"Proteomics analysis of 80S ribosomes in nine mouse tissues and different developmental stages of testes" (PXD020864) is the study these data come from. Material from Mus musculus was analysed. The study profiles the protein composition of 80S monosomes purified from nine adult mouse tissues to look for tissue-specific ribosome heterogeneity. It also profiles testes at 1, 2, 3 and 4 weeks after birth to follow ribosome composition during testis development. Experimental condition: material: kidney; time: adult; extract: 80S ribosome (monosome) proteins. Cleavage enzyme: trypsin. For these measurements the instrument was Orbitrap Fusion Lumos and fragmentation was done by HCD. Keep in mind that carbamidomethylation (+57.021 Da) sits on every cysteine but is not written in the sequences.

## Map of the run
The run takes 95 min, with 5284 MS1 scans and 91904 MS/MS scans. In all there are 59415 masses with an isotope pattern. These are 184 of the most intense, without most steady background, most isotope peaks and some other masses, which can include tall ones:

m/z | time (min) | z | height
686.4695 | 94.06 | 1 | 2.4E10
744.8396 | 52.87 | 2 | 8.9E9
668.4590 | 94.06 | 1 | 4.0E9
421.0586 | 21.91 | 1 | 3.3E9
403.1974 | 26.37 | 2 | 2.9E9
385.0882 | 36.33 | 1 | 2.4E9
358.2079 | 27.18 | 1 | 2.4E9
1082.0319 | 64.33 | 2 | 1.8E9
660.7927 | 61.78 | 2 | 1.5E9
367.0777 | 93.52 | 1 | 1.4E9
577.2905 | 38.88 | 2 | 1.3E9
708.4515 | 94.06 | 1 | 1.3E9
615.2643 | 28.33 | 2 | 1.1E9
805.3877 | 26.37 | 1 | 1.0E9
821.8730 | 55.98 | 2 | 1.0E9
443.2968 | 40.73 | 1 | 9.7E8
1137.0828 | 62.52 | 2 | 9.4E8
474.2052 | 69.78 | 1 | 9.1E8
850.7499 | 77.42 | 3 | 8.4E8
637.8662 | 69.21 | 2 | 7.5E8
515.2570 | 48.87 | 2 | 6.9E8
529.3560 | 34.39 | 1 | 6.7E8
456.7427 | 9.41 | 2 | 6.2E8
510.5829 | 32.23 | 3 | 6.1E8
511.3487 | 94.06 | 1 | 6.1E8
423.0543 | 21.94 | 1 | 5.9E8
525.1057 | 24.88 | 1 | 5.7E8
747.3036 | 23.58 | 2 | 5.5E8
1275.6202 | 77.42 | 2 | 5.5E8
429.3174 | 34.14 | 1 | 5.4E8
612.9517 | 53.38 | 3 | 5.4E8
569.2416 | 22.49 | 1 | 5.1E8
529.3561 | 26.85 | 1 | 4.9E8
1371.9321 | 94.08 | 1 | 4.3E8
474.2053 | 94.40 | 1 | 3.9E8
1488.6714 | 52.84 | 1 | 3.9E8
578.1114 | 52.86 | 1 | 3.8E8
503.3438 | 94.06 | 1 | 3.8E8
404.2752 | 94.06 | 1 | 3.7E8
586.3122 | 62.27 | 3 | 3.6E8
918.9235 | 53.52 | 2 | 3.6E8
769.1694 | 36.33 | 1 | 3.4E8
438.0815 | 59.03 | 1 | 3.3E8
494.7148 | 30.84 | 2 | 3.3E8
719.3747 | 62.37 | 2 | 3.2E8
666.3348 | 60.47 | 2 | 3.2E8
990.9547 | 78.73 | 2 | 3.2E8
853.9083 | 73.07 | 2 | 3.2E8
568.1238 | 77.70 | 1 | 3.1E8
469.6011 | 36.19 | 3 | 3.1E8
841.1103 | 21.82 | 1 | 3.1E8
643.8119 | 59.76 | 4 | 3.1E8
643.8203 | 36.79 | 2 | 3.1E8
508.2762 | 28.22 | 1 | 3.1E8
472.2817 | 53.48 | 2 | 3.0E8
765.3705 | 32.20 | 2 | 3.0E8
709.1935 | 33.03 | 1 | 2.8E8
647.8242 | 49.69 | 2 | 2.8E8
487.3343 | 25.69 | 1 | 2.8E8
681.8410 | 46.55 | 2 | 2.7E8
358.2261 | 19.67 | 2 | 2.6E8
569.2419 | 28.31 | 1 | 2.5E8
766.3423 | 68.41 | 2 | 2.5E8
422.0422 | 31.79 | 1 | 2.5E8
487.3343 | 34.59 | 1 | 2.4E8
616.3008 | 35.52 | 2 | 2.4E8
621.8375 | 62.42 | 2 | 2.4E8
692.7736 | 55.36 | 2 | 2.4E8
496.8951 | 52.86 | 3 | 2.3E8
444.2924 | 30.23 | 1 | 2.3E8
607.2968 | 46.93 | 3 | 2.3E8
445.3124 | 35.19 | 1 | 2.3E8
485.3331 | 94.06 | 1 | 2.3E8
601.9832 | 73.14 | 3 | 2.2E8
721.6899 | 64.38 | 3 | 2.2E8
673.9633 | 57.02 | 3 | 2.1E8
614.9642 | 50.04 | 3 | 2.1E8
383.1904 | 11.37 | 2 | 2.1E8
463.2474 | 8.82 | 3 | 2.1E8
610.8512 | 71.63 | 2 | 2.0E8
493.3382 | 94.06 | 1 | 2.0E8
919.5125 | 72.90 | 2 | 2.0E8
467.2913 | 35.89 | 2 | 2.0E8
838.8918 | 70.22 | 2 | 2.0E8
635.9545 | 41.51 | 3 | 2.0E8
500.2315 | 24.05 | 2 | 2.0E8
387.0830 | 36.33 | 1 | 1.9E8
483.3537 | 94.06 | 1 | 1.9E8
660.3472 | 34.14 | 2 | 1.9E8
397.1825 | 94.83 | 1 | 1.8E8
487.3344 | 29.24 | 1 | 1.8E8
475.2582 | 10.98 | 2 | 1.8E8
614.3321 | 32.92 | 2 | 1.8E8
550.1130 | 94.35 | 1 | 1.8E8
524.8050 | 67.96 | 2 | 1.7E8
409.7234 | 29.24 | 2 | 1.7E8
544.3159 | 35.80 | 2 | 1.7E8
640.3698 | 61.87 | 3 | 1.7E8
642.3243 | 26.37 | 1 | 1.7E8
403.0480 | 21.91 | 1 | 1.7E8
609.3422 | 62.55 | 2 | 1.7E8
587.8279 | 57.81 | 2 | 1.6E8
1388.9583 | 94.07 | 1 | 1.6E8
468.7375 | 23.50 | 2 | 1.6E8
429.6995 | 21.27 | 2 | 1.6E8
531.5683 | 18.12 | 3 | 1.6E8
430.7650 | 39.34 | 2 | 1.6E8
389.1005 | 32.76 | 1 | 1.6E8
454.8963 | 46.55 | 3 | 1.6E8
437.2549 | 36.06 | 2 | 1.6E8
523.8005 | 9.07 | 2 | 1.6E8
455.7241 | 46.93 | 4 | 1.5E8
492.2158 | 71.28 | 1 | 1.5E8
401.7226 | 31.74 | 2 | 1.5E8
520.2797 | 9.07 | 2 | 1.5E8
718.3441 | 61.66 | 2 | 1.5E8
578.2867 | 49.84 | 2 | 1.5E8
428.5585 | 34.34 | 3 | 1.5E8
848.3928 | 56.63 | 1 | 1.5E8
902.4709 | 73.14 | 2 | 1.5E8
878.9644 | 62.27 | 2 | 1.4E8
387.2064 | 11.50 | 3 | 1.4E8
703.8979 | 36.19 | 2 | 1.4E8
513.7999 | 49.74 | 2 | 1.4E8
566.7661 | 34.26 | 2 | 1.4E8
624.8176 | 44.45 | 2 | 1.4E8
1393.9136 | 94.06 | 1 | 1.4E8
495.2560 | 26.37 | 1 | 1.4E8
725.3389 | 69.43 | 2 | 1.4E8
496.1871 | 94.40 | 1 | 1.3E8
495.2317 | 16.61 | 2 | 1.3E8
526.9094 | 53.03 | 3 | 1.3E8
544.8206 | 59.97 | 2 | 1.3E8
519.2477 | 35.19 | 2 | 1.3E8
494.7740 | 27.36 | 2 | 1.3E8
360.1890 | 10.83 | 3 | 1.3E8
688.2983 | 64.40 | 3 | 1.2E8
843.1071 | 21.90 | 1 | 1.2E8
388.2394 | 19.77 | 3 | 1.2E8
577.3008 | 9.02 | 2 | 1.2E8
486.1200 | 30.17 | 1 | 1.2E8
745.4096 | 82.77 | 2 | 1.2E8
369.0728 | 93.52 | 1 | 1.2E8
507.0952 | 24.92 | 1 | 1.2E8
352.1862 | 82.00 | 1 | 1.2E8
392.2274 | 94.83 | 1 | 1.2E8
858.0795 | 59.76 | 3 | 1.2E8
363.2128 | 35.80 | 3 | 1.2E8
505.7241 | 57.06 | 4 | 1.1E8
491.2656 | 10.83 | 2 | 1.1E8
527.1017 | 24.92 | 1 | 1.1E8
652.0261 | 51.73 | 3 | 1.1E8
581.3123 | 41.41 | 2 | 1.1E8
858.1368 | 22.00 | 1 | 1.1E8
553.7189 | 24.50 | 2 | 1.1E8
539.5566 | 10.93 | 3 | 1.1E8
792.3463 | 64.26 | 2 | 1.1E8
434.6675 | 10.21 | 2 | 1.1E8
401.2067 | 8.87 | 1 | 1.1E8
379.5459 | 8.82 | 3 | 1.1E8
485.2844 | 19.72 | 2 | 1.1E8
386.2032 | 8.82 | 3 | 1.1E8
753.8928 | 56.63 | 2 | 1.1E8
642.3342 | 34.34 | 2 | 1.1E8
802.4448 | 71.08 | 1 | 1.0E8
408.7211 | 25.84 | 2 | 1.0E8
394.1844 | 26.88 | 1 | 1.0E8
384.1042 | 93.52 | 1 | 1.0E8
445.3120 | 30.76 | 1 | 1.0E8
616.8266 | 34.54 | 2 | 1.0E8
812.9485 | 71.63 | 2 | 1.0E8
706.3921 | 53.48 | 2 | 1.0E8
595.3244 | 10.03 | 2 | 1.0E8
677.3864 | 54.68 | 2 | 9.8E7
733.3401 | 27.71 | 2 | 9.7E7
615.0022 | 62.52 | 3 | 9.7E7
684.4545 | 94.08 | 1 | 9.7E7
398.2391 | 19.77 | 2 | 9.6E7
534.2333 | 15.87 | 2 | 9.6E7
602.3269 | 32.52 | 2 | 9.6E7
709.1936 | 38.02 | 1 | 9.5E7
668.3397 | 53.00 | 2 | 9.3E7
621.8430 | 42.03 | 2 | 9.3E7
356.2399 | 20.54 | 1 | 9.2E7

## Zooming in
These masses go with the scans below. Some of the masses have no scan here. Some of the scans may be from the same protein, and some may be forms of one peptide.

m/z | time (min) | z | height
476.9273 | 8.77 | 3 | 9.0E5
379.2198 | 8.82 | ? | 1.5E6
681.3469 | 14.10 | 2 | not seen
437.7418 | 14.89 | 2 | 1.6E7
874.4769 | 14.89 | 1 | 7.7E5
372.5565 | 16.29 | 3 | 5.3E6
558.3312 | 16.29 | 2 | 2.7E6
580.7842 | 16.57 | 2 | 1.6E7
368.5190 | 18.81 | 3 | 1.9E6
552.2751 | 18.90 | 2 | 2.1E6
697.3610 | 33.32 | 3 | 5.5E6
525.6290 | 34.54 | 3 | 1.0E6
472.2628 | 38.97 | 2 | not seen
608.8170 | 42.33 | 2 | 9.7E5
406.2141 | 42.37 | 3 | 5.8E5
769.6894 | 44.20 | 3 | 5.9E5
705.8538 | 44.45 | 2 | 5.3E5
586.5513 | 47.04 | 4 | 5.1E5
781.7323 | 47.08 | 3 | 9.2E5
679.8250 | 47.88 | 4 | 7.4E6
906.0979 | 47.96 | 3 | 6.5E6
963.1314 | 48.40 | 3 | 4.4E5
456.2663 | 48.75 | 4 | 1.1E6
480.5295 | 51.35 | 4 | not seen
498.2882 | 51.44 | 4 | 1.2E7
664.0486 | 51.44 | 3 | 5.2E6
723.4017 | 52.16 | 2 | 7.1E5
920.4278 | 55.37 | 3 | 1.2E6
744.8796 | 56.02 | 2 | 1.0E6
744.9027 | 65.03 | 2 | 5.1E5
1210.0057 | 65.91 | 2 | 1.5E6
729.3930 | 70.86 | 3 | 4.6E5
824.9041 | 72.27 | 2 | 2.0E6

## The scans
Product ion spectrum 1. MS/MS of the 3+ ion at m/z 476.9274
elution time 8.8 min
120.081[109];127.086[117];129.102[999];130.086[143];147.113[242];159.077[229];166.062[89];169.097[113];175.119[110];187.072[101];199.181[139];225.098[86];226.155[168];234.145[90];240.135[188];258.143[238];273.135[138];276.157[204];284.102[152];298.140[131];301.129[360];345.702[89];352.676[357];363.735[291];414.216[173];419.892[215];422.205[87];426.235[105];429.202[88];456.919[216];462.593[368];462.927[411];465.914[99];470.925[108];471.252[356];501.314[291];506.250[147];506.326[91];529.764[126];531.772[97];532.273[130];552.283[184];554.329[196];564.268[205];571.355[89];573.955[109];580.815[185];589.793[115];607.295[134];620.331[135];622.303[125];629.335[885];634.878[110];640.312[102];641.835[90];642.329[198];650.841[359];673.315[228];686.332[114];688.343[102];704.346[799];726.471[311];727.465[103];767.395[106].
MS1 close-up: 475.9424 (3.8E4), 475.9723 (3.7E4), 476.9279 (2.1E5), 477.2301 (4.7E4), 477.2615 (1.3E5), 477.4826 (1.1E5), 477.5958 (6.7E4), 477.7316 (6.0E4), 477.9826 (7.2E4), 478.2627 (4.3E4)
Leading candidate: KPAEKK[Carbamyl]PTTEEK, probability 80% or KPAEK[Carbamyl]KPTTEEK, probability 5%
Positional isomers that this scan does not fully resolve.
Source protein: Large ribosomal subunit protein uL4 (Rpl4, Q9D8E6)
Peaks accounted for (best match): 129.102 (y1-H2O), 130.086 (y1-NH3), 147.113 (y1), 226.155 (b2), 258.143 (y2-H2O), 276.157 (y2), 298.140 (int PAE), 352.676 (y6(2+)), 426.235 (b4), 470.925 (parent-H2O(3+)), 471.252 (parent-NH3(3+)), 506.250 (y4), 554.329 (b5), 607.295 (y5), 641.835 (b11(2+)), 642.329 (y11-NH3(2+)), 650.841 (y11(2+)), 686.332 (y6-H2O), 704.346 (y6)

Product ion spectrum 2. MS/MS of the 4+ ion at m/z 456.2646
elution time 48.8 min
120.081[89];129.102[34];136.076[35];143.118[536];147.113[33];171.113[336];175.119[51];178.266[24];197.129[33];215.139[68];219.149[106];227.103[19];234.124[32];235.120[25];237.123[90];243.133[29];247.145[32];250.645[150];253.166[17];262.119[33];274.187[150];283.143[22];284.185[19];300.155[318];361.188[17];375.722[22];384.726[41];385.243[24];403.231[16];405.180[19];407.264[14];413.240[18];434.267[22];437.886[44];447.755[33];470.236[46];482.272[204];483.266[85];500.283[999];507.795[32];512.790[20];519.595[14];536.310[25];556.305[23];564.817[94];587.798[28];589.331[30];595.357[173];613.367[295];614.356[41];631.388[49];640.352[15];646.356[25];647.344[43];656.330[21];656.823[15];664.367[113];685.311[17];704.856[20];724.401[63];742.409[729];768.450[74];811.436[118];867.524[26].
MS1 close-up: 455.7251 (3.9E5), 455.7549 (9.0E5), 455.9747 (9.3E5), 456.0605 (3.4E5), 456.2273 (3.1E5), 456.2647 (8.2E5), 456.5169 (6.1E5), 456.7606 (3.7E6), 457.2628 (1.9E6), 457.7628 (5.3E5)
Leading candidate: IRPDIVNFVHTNLRK, probability 99%
Source protein: Large ribosomal subunit protein uL4 (Rpl4, Q9D8E6)
Peaks accounted for: 120.081 (imm(F)), 129.102 (y1-H2O), 147.113 (y1), 175.119 (b3-H2O(2+)), 253.166 (b2-NH3), 361.188 (int VNF), 375.722 (y6-H2O(2+)), 384.726 (y6(2+)), 434.267 (y7(2+)), 482.272 (b4), 507.795 (y8(2+)), 556.305 (y9-NH3(2+)), 564.817 (y9(2+)), 595.357 (b5), 614.356 (y10(2+)), 631.388 (y5), 768.450 (y6), 867.524 (y7)

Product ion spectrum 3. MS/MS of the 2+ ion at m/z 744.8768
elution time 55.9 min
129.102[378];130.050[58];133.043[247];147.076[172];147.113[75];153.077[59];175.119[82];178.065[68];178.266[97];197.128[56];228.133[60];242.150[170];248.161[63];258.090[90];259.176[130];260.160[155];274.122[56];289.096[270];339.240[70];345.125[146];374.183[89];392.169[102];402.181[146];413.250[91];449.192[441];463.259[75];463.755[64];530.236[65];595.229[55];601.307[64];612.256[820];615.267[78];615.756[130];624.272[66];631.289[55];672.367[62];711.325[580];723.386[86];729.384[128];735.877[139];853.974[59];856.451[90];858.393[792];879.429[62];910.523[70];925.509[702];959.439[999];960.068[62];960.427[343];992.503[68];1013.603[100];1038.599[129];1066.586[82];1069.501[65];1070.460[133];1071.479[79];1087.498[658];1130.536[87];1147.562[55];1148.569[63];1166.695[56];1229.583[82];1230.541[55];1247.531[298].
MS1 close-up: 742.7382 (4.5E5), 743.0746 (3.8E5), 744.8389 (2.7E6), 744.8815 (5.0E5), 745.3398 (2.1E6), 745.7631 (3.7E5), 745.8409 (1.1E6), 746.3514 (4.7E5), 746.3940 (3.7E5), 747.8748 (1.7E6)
Leading candidate: CPSMGAEKVGLVLQ, probability 90%
Source protein: Glycylpeptide N-tetradecanoyltransferase 1 (Nmt1, O70310)
Peaks accounted for: 130.050 (y1-NH3), 133.043 (a1), 147.076 (y1), 242.150 (y2-H2O), 258.090 (b2), 260.160 (y2), 345.125 (b3), 735.877 (parent-H2O(2+)), 960.427 (b9), 1013.603 (y10), 1130.536 (b11), 1229.583 (b12)

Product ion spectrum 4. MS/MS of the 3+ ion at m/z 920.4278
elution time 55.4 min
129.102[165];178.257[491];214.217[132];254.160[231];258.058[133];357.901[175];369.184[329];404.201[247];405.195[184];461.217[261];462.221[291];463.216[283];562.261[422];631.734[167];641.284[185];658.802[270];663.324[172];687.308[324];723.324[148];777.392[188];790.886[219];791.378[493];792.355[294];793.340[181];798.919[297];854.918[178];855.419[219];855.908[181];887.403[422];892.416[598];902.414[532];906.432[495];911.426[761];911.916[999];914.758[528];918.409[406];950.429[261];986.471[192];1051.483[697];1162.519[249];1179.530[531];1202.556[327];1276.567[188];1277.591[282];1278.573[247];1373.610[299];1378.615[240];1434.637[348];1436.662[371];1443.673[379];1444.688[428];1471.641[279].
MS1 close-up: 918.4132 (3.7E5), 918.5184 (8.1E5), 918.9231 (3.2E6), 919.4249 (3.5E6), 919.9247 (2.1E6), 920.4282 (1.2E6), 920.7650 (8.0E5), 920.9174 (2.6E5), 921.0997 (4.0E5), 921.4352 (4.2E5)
Leading candidate: not identified

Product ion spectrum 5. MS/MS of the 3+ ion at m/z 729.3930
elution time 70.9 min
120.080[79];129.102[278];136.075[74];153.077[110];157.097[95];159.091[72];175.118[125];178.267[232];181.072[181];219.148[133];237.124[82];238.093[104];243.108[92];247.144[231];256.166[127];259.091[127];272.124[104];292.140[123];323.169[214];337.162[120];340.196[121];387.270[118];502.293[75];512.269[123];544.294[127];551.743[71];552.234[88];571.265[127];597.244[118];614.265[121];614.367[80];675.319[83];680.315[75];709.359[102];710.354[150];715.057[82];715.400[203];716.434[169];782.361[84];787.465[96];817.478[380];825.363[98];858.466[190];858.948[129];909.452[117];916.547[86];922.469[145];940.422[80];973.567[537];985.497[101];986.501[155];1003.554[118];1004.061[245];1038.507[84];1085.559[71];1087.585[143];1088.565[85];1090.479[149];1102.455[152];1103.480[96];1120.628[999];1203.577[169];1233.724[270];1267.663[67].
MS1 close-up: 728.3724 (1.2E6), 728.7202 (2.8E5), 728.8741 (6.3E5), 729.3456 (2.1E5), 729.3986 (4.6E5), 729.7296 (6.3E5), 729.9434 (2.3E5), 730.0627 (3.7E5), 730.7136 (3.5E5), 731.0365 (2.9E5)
Leading candidate: [Carbamyl]-HGVYNPNKIFGVTTLDIVR, probability 90%
Source protein: Malate dehydrogenase, mitochondrial (Mdh2, P08249)
Peaks accounted for: 120.080 (imm(F)), 129.102 (int GV-CO), 136.075 (imm(Y)), 153.077 (a1), 157.097 (int GV), 175.118 (y1), 181.072 (b1), 238.093 (b2), 337.162 (b3), 340.196 (int PNK), 387.270 (y3), 502.293 (y4), 597.244 (b5-NH3), 614.265 (b5), 716.434 (y6), 817.478 (y7), 825.363 (b7), 916.547 (y8), 973.567 (y9), 1003.554 (y18(2+)), 1004.061 (y18(2+) M+1), 1120.628 (y10), 1233.724 (y11)

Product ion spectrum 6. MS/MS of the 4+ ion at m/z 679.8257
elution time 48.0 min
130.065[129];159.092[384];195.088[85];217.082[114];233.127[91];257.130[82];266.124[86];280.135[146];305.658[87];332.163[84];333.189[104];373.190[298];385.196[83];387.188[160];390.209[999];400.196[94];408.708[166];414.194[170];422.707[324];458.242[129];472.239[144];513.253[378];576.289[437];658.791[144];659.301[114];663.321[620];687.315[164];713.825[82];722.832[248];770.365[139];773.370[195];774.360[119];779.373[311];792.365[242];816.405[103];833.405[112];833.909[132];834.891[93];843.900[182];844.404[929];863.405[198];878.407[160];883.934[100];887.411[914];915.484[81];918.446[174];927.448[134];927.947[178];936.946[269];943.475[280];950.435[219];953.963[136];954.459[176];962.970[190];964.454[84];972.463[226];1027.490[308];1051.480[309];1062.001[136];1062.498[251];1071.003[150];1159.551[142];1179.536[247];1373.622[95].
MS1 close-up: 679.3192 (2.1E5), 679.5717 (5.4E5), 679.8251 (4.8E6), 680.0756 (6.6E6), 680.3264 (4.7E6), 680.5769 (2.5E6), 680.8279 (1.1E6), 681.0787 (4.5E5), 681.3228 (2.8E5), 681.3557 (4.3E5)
Leading candidate: NNRQPYAVSELAGHQTSAESWGTGR, probability 99%
Source protein: Large ribosomal subunit protein uL4 (Rpl4, Q9D8E6)
Peaks accounted for: 159.092 (imm(W)), 195.088 (int GH), 217.082 (int SE), 257.130 (b4(2+)), 266.124 (int HQ), 280.135 (y5-NH3(2+)), 305.658 (b5(2+)), 332.163 (y6(2+)), 333.189 (y3), 385.196 (b3), 387.188 (b6(2+)), 390.209 (y4), 414.194 (b7-NH3(2+)), 422.707 (b7(2+)), 472.239 (b8(2+)), 513.253 (b4), 576.289 (y5), 663.321 (y6), 687.315 (y13(2+)), 713.825 (y14-H2O(2+)), 722.832 (y14(2+)), 770.365 (y15-H2O(2+)), 773.370 (b6), 774.360 (y7-H2O), 779.373 (y15(2+)), 792.365 (y7), 833.405 (b15(2+)), 833.909 (b15(2+) M+1), 834.891 (y16-H2O(2+)), 843.900 (y16(2+)), 844.404 (b7), 863.405 (y8), 878.407 (y17-H2O(2+)), 883.934 (b16(2+)), 887.411 (y17(2+)), 915.484 (a8), 918.446 (b17-H2O(2+)), 927.448 (b17(2+)), 927.947 (y18-H2O(2+)), 936.946 (y18(2+)), 943.475 (b8), 950.435 (y9), 953.963 (b18-H2O(2+)), 954.459 (b18-NH3(2+)), 962.970 (b18(2+)), 972.463 (y19(2+)), 1027.490 (b19(2+)), 1051.480 (y10), 1062.001 (b20-H2O(2+)), 1062.498 (b20-NH3(2+)), 1071.003 (b20(2+)), 1159.551 (b10), 1179.536 (y11), 1373.622 (y13)

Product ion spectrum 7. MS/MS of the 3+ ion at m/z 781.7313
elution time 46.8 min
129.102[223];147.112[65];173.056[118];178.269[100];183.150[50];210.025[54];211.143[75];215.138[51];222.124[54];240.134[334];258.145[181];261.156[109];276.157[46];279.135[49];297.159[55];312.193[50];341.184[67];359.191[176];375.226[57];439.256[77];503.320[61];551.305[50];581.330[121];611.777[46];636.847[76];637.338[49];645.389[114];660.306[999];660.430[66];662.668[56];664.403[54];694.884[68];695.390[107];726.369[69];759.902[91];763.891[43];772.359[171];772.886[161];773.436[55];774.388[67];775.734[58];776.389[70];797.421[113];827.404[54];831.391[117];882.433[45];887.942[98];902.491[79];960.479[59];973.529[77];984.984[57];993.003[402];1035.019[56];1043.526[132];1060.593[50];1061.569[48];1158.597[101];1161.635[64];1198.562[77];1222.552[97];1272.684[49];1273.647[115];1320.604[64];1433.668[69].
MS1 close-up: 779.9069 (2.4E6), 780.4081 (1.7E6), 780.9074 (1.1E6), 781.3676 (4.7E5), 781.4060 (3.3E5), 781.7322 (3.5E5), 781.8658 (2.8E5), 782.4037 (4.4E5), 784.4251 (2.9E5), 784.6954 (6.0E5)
Leading candidate: EKTPLIDLCDGQAEQAAKVEK, probability 99%
Source protein: Constitutive coactivator of PPAR-gamma-like protein 1 (FAM120A, Q6A0A9)
Peaks accounted for: 129.102 (y1-H2O), 147.112 (y1), 240.134 (b2-H2O), 258.145 (b2), 276.157 (y2), 312.193 (int TPL), 341.184 (b3-H2O), 359.191 (b3), 375.226 (y3), 439.256 (int PLID), 503.320 (y4), 551.305 (y10(2+)), 645.389 (y6), 664.403 (b6-H2O), 775.734 (parent-H2O(3+)), 831.391 (y15(2+)), 887.942 (y16(2+)), 902.491 (y8), 973.529 (y9), 984.984 (b18(2+)), 993.003 (y18(2+)), 1035.019 (y19-NH3(2+)), 1043.526 (y19(2+)), 1158.597 (y11), 1273.647 (y12), 1433.668 (y13)

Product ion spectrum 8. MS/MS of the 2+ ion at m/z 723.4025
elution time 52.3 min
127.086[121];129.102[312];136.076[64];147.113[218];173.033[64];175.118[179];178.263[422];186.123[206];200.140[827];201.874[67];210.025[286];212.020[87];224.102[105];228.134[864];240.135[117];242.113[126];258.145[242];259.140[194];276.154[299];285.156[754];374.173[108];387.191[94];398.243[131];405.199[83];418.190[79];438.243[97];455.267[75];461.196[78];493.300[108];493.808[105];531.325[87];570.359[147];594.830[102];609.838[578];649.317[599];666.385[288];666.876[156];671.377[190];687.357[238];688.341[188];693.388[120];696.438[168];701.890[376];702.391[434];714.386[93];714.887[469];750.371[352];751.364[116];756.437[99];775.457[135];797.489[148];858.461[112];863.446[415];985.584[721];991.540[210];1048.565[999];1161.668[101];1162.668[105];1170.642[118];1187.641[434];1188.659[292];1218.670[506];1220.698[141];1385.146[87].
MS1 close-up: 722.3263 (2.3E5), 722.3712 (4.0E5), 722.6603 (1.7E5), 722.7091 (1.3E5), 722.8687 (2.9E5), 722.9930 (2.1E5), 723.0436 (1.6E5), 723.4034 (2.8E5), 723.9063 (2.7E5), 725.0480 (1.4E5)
Leading candidate: NLGIGKITPFEEK, probability 99%
Source protein: Malate dehydrogenase, mitochondrial (Mdh2, P08249)
Peaks accounted for: 129.102 (y1-H2O), 147.113 (y1), 186.123 (int GK), 200.140 (a2), 228.134 (b2), 258.145 (y2-H2O), 276.154 (y2), 285.156 (b3), 374.173 (int PFE), 387.191 (y3-H2O), 398.243 (b4), 405.199 (y3), 438.243 (b5-NH3), 455.267 (b5), 609.838 (y11(2+)), 649.317 (y5), 666.385 (y12(2+)), 696.438 (b7), 714.386 (parent-H2O(2+)), 714.887 (parent-NH3(2+)), 750.371 (y6), 797.489 (b8), 863.446 (y7), 991.540 (y8), 1048.565 (y9), 1161.668 (y10), 1162.668 (y10 M+1), 1170.642 (b11), 1218.670 (y11)

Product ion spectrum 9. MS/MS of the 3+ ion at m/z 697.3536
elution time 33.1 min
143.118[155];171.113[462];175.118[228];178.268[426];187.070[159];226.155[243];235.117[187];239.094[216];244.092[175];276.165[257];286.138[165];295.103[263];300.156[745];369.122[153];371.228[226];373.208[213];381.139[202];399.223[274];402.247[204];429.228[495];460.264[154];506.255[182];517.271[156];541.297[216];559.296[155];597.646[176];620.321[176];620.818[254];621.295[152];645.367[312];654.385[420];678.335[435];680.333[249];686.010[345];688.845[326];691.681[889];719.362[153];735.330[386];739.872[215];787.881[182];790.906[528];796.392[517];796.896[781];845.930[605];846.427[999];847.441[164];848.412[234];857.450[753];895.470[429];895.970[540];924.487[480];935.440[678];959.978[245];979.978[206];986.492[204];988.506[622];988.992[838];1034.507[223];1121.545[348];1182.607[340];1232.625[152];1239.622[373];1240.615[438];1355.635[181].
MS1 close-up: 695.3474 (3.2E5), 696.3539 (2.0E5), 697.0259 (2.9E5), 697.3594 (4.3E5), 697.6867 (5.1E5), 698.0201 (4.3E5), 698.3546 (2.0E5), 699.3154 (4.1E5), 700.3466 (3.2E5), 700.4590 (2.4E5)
Leading candidate: LGEVVN[Deamidated]THGPVEPDKDNIR, probability 55% or LGEVVNTHGPVEPDKDNIR as its M+1 isotope, probability 30%
Deamidation and a 13C precursor both add about 1 Da.
Source protein: Glycylpeptide N-tetradecanoyltransferase 1 (Nmt1, O70310)
Peaks accounted for (best match): 143.118 (a2), 171.113 (b2), 175.118 (y1), 187.070 (int GE), 286.138 (int GEV), 300.156 (b3), 371.228 (a4), 399.223 (b4), 402.247 (y3), 429.228 (y7(2+)), 517.271 (y4), 620.321 (y11(2+)), 620.818 (y11(2+) M+1), 645.367 (y5), 680.333 (y12-NH3(2+)), 688.845 (y12(2+)), 691.681 (parent-NH3(3+)), 787.881 (y14-H2O(2+)), 796.896 (y14(2+)), 846.427 (y15(2+)), 857.450 (y7), 895.970 (y16(2+)), 979.978 (y18-H2O(2+)), 986.492 (y8), 988.992 (y18(2+)), 1182.607 (y10), 1239.622 (y11), 1240.615 (y11 M+1)

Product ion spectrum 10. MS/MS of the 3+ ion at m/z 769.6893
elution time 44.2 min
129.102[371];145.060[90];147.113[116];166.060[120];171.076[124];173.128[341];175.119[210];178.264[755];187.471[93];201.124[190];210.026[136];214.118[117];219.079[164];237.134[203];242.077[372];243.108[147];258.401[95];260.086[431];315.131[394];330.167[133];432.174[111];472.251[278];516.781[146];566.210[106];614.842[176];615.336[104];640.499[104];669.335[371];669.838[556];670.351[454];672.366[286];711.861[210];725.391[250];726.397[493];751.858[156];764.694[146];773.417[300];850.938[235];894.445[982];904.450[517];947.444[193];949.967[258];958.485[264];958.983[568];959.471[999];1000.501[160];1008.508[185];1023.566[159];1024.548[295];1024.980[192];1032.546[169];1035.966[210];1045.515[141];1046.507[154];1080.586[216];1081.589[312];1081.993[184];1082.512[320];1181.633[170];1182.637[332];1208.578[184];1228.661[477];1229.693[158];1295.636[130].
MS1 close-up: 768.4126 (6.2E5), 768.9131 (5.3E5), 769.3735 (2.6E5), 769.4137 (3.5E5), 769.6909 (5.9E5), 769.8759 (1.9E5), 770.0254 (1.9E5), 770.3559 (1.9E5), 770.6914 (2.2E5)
Leading candidate: GSDMESTQDQPVKMTSLPAER, probability 99%
Source protein: Glycylpeptide N-tetradecanoyltransferase 1 (Nmt1, O70310)
Peaks accounted for: 145.060 (b2), 175.119 (y1), 242.077 (b3-H2O), 260.086 (b3), 432.174 (int STQD), 472.251 (y4), 516.781 (y9(2+)), 614.842 (y11(2+)), 670.351 (y12-NH3(2+)), 672.366 (y6), 773.417 (y7), 850.938 (y15(2+)), 894.445 (y16(2+)), 904.450 (y8), 949.967 (y17-H2O(2+)), 958.983 (y17(2+)), 1032.546 (y9), 1081.993 (y19(2+)), 1228.661 (y11)

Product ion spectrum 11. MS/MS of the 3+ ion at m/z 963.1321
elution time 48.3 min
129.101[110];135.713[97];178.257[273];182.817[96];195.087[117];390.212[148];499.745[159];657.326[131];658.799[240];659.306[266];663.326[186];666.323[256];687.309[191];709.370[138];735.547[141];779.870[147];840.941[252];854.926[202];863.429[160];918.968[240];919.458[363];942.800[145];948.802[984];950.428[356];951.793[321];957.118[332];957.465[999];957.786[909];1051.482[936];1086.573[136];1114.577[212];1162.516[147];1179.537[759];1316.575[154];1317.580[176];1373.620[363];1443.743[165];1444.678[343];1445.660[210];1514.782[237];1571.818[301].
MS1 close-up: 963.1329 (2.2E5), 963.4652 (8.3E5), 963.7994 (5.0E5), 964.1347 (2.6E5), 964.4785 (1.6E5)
Leading candidate: none found

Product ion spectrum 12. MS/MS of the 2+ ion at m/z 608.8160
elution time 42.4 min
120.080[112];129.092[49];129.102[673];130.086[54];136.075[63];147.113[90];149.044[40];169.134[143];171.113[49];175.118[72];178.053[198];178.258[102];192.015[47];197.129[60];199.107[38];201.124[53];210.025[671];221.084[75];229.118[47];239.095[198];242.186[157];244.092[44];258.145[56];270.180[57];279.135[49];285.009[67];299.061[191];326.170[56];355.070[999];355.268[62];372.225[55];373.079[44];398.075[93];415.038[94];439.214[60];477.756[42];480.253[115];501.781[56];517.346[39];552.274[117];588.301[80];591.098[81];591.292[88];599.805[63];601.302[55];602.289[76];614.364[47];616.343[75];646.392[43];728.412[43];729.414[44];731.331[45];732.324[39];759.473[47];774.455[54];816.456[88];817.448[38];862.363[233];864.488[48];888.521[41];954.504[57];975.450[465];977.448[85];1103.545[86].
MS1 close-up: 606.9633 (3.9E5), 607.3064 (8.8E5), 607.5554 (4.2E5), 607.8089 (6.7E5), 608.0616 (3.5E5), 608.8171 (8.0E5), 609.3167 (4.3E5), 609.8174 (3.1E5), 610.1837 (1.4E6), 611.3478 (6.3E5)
Leading candidate: LKIMEYYEK, probability 99%
Source protein: V-type proton ATPase subunit E 1 (Atp6v1e1, P50518)
Peaks accounted for: 129.102 (y1-H2O), 130.086 (y1-NH3), 136.075 (imm(Y)), 147.113 (y1), 242.186 (b2), 258.145 (y2-H2O), 355.268 (b3), 439.214 (y3), 552.274 (y8(2+)), 599.805 (parent-H2O(2+)), 602.289 (y4), 731.331 (y5), 862.363 (y6), 975.450 (y7), 1103.545 (y8)

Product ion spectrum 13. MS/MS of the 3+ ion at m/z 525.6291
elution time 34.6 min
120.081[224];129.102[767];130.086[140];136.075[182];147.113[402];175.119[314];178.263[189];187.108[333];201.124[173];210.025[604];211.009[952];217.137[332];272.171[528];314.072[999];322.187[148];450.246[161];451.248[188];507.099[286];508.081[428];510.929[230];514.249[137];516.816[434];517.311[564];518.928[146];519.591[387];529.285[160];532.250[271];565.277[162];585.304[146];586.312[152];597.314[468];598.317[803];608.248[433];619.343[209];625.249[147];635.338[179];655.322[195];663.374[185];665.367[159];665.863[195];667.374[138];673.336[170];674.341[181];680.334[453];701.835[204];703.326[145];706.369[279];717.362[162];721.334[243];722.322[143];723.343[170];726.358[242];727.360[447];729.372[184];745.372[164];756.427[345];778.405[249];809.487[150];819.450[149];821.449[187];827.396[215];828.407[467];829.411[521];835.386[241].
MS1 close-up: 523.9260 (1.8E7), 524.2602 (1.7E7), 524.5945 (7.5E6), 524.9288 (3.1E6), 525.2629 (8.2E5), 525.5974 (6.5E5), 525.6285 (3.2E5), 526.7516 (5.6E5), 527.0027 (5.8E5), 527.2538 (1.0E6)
Leading candidate: KLEAAATALATK[Carbamyl]SEK, probability 40%
Source protein: Large ribosomal subunit protein uL4 (Rpl4, Q9D8E6), if the peptide is right
Peaks accounted for: 129.102 (y1-H2O), 130.086 (y1-NH3), 147.113 (y1), 635.338 (y5), 667.374 (b7-H2O), 706.369 (y6), 756.427 (b8), 819.450 (y7)

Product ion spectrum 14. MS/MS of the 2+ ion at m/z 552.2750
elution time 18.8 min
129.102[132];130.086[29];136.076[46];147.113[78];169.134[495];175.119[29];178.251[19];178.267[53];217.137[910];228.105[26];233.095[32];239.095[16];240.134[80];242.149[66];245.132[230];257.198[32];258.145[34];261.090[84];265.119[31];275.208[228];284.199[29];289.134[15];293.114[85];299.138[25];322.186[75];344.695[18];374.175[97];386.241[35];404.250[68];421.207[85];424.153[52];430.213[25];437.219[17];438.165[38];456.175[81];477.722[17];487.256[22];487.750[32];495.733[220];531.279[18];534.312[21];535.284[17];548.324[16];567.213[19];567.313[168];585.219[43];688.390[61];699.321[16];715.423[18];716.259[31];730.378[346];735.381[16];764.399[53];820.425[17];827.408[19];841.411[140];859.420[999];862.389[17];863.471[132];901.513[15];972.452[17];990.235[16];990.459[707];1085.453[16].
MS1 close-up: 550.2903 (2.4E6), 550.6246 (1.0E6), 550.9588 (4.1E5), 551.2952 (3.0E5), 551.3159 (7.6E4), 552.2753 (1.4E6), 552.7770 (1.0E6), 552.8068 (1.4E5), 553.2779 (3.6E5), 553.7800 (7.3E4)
Leading candidate: IMEYYEKK, probability 99%
Source protein: V-type proton ATPase subunit E 1 (Atp6v1e1, P50518)
Peaks accounted for: 129.102 (y1-H2O), 130.086 (y1-NH3), 136.076 (imm(Y)), 147.113 (y1), 217.137 (a2), 233.095 (int ME-CO), 240.134 (int EK-H2O), 245.132 (b2), 257.198 (y2-H2O), 258.145 (int EK), 261.090 (int ME), 265.119 (int EY-CO), 275.208 (y2), 293.114 (int EY), 374.175 (b3), 386.241 (y3-H2O), 404.250 (y3), 421.207 (y6-H2O(2+)), 424.153 (int MEY), 430.213 (y6(2+)), 438.165 (int EYY-H2O), 456.175 (int EYY), 495.733 (y7(2+)), 567.313 (y4), 585.219 (int EYYE), 730.378 (y5), 841.411 (y6-H2O), 859.420 (y6), 972.452 (y7-H2O), 990.459 (y7)

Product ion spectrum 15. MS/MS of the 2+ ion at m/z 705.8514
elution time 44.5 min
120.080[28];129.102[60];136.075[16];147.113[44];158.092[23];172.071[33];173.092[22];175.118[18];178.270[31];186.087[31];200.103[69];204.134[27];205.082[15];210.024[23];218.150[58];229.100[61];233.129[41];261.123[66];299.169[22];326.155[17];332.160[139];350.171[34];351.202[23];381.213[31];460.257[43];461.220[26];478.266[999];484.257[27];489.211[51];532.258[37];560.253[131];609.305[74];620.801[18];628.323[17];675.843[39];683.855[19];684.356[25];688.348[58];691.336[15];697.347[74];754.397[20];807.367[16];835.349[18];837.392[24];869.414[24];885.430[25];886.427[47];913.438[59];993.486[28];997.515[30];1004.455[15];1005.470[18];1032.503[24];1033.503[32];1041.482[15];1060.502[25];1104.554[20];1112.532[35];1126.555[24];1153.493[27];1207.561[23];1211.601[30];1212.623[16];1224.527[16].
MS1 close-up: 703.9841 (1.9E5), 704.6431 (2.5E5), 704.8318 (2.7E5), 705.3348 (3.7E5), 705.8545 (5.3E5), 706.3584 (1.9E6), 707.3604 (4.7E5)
Leading candidate: AQVAQPGGDTIFGK plus a sodium ion in place of a proton (+21.982 Da), site not determined, probability 40%
Source protein: Adenosine 5'-monophosphoramidase HINT1 (Hint1, P70349), if the peptide is right
Peaks accounted for: 120.080 (imm(F)), 129.102 (y1-H2O), 147.113 (y1), 200.103 (b2), 204.134 (y2), 299.169 (b3), 351.202 (y3), 913.438 (y9), 1032.503 (a11), 1060.502 (b11), 1112.532 (y11), 1207.561 (b12), 1211.601 (y12)

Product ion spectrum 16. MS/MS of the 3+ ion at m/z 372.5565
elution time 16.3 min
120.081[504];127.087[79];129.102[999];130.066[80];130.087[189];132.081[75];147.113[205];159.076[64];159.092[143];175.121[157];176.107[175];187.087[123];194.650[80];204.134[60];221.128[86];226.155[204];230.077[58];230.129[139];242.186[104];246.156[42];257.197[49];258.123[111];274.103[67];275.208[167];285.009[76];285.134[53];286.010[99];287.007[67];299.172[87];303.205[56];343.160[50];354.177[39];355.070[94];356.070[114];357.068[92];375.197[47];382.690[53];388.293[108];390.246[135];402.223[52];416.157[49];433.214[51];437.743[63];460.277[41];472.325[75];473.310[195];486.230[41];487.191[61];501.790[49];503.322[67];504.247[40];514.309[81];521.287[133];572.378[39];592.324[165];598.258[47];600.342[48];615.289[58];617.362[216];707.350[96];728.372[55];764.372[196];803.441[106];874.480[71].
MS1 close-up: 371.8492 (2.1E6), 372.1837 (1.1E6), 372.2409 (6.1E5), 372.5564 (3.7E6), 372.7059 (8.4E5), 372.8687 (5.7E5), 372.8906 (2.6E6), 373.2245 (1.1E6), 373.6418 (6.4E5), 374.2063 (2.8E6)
Leading candidate: LKAWNDIKK, probability 99%
Source protein: Large ribosomal subunit protein uL4 (Rpl4, Q9D8E6)
Peaks accounted for: 129.102 (y1-H2O), 130.087 (y1-NH3), 147.113 (y1), 159.092 (imm(W)), 194.650 (y3(2+)), 242.186 (b2), 257.197 (y2-H2O), 275.208 (y2), 343.160 (int NDI), 388.293 (y3), 402.223 (y6(2+)), 416.157 (int WND), 437.743 (y7(2+)), 487.191 (int AWND), 501.790 (y8(2+)), 503.322 (y4), 617.362 (y5), 728.372 (b6), 803.441 (y6), 874.480 (y7)

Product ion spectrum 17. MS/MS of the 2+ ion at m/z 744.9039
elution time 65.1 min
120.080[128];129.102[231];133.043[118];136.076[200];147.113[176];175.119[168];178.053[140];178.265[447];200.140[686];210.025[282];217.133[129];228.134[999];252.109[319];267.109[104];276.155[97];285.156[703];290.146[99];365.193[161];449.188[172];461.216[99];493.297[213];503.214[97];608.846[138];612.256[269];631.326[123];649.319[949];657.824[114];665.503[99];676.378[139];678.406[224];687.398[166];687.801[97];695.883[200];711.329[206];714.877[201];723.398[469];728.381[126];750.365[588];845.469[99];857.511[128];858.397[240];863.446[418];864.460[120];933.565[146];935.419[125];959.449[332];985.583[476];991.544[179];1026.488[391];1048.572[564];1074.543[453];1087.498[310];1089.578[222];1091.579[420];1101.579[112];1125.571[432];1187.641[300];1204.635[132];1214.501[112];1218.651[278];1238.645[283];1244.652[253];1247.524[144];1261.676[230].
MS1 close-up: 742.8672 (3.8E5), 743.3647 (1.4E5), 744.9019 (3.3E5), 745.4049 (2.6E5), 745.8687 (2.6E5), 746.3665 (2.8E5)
Against scan 8, this peptide measures about 43.00 Da heavier. Shared peaks include scan 8's b2, b3, y1, y2, y5, y6 and y7. Shifted by that mass: scan 8's y9 to 1091.579, y11 to 1261.676.
Leading candidate: NLGIGK[Carbamyl]ITPFEEK, probability 90%
Source protein: Malate dehydrogenase, mitochondrial (Mdh2, P08249)
Peaks accounted for: 120.080 (imm(F)), 129.102 (y1-H2O), 147.113 (y1), 200.140 (a2), 228.134 (b2), 276.155 (y2), 285.156 (b3), 503.214 (int PFEE), 649.319 (y5), 750.365 (y6), 863.446 (y7), 1074.543 (y9-NH3), 1091.579 (y9), 1187.641 (y10-NH3), 1244.652 (y11-NH3), 1261.676 (y11)

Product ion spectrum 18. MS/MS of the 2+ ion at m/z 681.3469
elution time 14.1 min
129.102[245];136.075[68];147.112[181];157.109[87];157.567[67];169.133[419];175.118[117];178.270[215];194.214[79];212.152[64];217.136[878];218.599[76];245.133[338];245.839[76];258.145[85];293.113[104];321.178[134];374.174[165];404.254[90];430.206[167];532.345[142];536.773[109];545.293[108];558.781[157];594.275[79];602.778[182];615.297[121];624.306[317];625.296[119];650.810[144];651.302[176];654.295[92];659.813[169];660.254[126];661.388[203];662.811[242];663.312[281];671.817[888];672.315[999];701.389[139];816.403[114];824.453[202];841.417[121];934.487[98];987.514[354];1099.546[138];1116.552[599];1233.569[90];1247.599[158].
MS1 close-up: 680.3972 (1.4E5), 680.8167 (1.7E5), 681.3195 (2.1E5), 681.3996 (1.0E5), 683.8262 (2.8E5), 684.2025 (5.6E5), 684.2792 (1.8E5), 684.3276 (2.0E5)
Leading candidate: IMEYYEKKEK as its M+1 isotope, probability 99%
Source protein: V-type proton ATPase subunit E 1 (Atp6v1e1, P50518)
Peaks accounted for: 129.102 (y1-H2O), 136.075 (imm(Y)), 147.112 (y1), 217.136 (a2), 245.133 (b2), 258.145 (y2-H2O), 293.113 (int EY), 374.174 (b3), 404.254 (y3), 532.345 (y4), 558.781 (y8(2+)), 615.297 (y9-H2O(2+)), 624.306 (y9(2+)), 661.388 (y5), 824.453 (y6), 987.514 (y7), 1099.546 (y8-NH3), 1116.552 (y8), 1247.599 (y9)

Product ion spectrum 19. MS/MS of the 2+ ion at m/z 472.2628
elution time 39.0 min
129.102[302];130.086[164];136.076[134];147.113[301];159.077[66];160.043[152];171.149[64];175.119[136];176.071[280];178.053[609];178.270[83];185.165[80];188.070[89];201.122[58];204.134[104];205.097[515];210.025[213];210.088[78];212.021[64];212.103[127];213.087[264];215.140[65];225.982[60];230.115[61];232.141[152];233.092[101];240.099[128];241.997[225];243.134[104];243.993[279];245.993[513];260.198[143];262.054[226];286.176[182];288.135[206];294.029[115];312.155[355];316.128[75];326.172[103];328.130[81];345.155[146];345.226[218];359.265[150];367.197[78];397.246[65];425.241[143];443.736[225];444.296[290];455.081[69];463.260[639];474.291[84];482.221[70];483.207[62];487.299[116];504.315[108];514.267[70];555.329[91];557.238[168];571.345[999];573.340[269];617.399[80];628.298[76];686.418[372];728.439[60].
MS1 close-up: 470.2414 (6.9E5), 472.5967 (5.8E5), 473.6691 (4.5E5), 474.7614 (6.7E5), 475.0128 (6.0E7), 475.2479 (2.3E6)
Leading candidate: QELEVLGR, probability 99%
Source protein: BH3-interacting domain death agonist (Bid, P70444)
Peaks accounted for: 175.119 (y1), 230.115 (a2), 232.141 (y2), 240.099 (b2-H2O), 345.226 (y3), 444.296 (y4), 463.260 (parent-H2O(2+)), 482.221 (b4-H2O), 483.207 (b4-NH3), 555.329 (y5-H2O), 573.340 (y5), 686.418 (y6)

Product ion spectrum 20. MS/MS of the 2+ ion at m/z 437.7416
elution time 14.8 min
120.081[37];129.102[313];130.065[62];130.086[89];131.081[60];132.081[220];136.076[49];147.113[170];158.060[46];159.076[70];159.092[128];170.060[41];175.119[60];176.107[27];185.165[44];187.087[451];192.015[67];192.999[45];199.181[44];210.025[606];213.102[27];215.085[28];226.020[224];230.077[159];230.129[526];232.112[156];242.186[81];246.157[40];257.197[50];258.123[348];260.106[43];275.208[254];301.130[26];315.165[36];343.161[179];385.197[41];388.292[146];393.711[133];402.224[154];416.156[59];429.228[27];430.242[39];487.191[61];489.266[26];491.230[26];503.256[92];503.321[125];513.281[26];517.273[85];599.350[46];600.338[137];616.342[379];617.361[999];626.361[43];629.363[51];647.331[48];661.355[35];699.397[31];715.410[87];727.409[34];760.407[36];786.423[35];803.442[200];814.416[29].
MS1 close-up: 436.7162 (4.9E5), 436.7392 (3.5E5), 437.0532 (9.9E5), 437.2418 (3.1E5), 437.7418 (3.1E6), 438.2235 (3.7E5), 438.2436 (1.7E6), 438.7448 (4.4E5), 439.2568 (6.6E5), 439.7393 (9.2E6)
Against scan 16, this peptide measures about 241.18 Da lighter. Recurring here: that scan's y1, y2, y3, y4, y5, y6 and y6(2+). Shifted by that mass: scan 16's b6 to 487.191 (b4 here).
Leading candidate: AWNDIKK, probability 99%
Source protein: Large ribosomal subunit protein uL4 (Rpl4, Q9D8E6)
Peaks accounted for: 129.102 (y1-H2O), 130.086 (y1-NH3), 147.113 (y1), 159.092 (imm(W)), 230.077 (int ND), 230.129 (a2), 242.186 (int IK), 257.197 (y2-H2O), 258.123 (b2), 275.208 (y2), 301.130 (int WN), 343.161 (int NDI), 388.292 (y3), 393.711 (y6-NH3(2+)), 402.224 (y6(2+)), 416.156 (int WND), 429.228 (parent-NH3(2+)), 487.191 (b4), 503.321 (y4), 599.350 (y5-H2O), 600.338 (y5-NH3), 617.361 (y5), 803.442 (y6)

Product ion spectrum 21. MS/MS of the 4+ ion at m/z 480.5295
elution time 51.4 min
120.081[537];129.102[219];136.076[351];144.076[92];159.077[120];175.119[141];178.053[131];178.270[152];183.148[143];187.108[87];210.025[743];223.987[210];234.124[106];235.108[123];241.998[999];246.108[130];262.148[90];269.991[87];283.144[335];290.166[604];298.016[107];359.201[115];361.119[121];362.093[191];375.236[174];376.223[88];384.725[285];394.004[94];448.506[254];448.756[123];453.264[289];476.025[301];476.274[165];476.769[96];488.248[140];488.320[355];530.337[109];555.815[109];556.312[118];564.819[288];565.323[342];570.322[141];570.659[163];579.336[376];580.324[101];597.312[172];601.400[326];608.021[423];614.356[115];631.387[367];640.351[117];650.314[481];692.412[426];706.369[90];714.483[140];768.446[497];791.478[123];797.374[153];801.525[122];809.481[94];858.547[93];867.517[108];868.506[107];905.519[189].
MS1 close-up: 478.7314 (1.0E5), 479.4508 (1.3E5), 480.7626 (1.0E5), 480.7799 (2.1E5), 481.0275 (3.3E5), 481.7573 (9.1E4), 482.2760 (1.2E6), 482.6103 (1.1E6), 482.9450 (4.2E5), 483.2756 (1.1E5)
Against scan 2, this peptide measures about 97.06 Da heavier. The peaks in common include scan 2's y5, y6, y6(2+), y7, y9(2+) and y10(2+). Moved by the same mass: that scan's b4 to 579.336 (b5 here), b5 to 692.412 (b6 here).
Leading candidate: PIRPDIVNFVHTNLRK, probability 99%
Source protein: Large ribosomal subunit protein uL4 (Rpl4, Q9D8E6)
Peaks accounted for: 120.081 (imm(F)), 129.102 (y1-H2O), 175.119 (b3-H2O(2+)), 183.148 (a2), 290.166 (b5(2+)), 384.725 (y6(2+)), 453.264 (b8(2+)), 476.025 (parent-H2O(4+)), 476.274 (parent-NH3(4+)), 530.337 (y4), 555.815 (y9-H2O(2+)), 556.312 (y9-NH3(2+)), 564.819 (y9(2+)), 565.323 (y9(2+) M+1), 570.322 (y14(3+)), 570.659 (y14(3+) M+1), 579.336 (b5), 608.021 (y15(3+)), 614.356 (y10(2+)), 631.387 (y5), 692.412 (b6), 768.446 (y6), 791.478 (b7), 867.517 (y7), 905.519 (b8)

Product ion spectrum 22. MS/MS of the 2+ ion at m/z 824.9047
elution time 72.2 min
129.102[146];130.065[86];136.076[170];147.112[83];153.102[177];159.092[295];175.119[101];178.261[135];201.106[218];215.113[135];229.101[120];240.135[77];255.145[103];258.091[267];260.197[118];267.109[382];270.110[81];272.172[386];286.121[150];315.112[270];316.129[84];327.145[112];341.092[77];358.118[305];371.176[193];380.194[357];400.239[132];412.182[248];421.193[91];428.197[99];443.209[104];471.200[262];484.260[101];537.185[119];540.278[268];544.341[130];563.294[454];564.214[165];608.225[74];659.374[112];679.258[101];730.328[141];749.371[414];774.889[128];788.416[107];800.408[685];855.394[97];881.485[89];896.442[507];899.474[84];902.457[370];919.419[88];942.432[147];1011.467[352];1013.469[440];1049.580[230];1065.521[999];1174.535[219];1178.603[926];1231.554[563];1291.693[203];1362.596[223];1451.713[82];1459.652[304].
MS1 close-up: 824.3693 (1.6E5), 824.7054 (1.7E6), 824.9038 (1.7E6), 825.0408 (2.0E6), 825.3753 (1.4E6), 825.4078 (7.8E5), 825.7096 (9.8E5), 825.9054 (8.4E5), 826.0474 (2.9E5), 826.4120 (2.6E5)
Leading candidate: [Carbamyl]-GPCIIYNEDNGIIK, probability 80%
Source protein: Large ribosomal subunit protein uL4 (Rpl4, Q9D8E6), if the peptide is right
Peaks accounted for: 129.102 (y1-H2O), 136.076 (imm(Y)), 147.112 (y1), 260.197 (y2), 358.118 (b3), 371.176 (int PCI), 443.209 (a4), 471.200 (b4), 484.260 (int PCII), 544.341 (y5), 659.374 (y6), 774.889 (y13(2+)), 788.416 (y7), 902.457 (y8), 1065.521 (y9), 1178.603 (y10), 1291.693 (y11), 1451.713 (y12)

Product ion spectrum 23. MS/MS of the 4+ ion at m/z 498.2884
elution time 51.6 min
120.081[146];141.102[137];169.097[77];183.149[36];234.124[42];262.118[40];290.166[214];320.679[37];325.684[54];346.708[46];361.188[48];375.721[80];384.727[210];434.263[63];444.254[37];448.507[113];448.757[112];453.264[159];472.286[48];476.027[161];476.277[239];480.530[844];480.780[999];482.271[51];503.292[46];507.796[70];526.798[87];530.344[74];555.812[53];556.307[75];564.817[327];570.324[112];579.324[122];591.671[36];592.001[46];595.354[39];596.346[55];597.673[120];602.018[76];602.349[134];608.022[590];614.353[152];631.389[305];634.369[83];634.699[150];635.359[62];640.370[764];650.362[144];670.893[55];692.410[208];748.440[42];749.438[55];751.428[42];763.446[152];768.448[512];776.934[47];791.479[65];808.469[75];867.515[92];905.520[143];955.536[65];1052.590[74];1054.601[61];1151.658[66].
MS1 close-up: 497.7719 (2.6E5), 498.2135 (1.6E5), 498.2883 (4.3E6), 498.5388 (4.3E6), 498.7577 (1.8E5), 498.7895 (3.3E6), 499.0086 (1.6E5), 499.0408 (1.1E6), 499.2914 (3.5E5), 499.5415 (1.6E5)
Against scan 21, the neutral mass is about 71.04 Da heavier. The peaks in common include scan 21's y5, y6, y6(2+), y7, y9(2+), y10(2+), y14(3+) and y15(3+). Moved by the same mass, divided by the ion's charge: that scan's b5 to 650.362 (b6 here), b5(2+) to 325.684 (b6(2+) here), b6 to 763.446 (b7 here).
Leading candidate: APIRPDIVNFVHTNLRK, probability 99%
Source protein: Large ribosomal subunit protein uL4 (Rpl4, Q9D8E6)
Peaks accounted for: 120.081 (imm(F)), 141.102 (a2), 169.097 (b2), 234.124 (int NF-CO), 262.118 (int NF), 325.684 (b6(2+)), 361.188 (int VNF), 375.721 (y6-H2O(2+)), 384.727 (y6(2+)), 434.263 (y7(2+)), 480.530 (y16(4+)), 480.780 (y16(4+) M+1), 482.271 (int IRPD), 507.796 (y8(2+)), 530.344 (y4), 555.812 (y9-H2O(2+)), 556.307 (y9-NH3(2+)), 564.817 (y9(2+)), 570.324 (y14(3+)), 579.324 (int PIRPD), 608.022 (y15(3+)), 614.353 (y10(2+)), 631.389 (y5), 640.370 (y16(3+)), 650.362 (b6), 670.893 (y11(2+)), 692.410 (int PIRPDI), 751.428 (y6-NH3), 763.446 (b7), 768.448 (y6), 776.934 (y13(2+)), 867.515 (y7)

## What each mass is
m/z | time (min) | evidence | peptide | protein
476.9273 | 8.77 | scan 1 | KPAEKK[Carbamyl]PTTEEK (site uncertain) | Rpl4
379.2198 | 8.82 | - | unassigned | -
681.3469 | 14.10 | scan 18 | IMEYYEKKEK as its M+1 isotope | Atp6v1e1
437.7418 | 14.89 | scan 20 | AWNDIKK | Rpl4
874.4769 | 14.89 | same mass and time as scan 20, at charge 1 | AWNDIKK | Rpl4
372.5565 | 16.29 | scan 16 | LKAWNDIKK | Rpl4
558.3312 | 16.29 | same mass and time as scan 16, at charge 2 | LKAWNDIKK | Rpl4
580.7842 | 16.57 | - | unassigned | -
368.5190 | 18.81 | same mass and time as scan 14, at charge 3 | IMEYYEKK | Atp6v1e1
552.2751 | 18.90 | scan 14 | IMEYYEKK | Atp6v1e1
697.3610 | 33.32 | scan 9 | LGEVVN[Deamidated]THGPVEPDKDNIR (uncertain) | Nmt1
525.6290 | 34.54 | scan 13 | KLEAAATALATK[Carbamyl]SEK (only a guess) | Rpl4, if the peptide is right
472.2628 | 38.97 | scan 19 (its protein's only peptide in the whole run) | QELEVLGR | Bid (rests on one peptide)
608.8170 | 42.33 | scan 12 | LKIMEYYEK | Atp6v1e1
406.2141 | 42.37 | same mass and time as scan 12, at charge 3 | LKIMEYYEK | Atp6v1e1
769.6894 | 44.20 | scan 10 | GSDMESTQDQPVKMTSLPAER | Nmt1
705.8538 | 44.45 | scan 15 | AQVAQPGGDTIFGK with a sodium ion in place of a proton (+21.982 Da); the site is not settled (only a guess) | Hint1, if the peptide is right
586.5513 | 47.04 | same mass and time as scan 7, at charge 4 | EKTPLIDLCDGQAEQAAKVEK | FAM120A
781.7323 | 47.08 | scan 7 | EKTPLIDLCDGQAEQAAKVEK | FAM120A
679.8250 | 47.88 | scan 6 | NNRQPYAVSELAGHQTSAESWGTGR | Rpl4
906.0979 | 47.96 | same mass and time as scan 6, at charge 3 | NNRQPYAVSELAGHQTSAESWGTGR | Rpl4
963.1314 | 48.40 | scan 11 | unassigned | -
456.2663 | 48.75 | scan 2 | IRPDIVNFVHTNLRK | Rpl4
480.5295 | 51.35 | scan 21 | PIRPDIVNFVHTNLRK | Rpl4
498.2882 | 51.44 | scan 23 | APIRPDIVNFVHTNLRK | Rpl4
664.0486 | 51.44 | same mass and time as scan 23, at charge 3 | APIRPDIVNFVHTNLRK | Rpl4
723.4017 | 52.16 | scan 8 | NLGIGKITPFEEK | Mdh2
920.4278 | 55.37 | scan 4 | unassigned | -
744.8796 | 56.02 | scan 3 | CPSMGAEKVGLVLQ | Nmt1
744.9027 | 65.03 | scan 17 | NLGIGK[Carbamyl]ITPFEEK | Mdh2
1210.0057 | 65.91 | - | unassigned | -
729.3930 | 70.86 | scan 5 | [Carbamyl]-HGVYNPNKIFGVTTLDIVR | Mdh2
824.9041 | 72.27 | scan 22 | [Carbamyl]-GPCIIYNEDNGIIK (uncertain) | Rpl4, if the peptide is right

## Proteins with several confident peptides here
- Scans 1, 2, 6, 16, 20, 21 and 23: 7 peptides of Large ribosomal subunit protein uL4 (Rpl4, Q9D8E6). These scans cover residues 30-71, 174-182 and 404-415 of its 419 residues. Scans 13 and 22 may belong here too.
- Scans 3, 9 and 10: 3 peptides of Glycylpeptide N-tetradecanoyltransferase 1 (Nmt1, O70310). These scans cover residues 68-88, 128-146 and 483-496 of its 496 residues.
- Scans 5, 8 and 17: 2 peptides of Malate dehydrogenase, mitochondrial (Mdh2, P08249). These scans cover residues 158-176 and 302-314 of its 338 residues.
- Scans 12, 14 and 18: 3 peptides of V-type proton ATPase subunit E 1 (Atp6v1e1, P50518). These scans cover residues 51-62 of its 226 residues.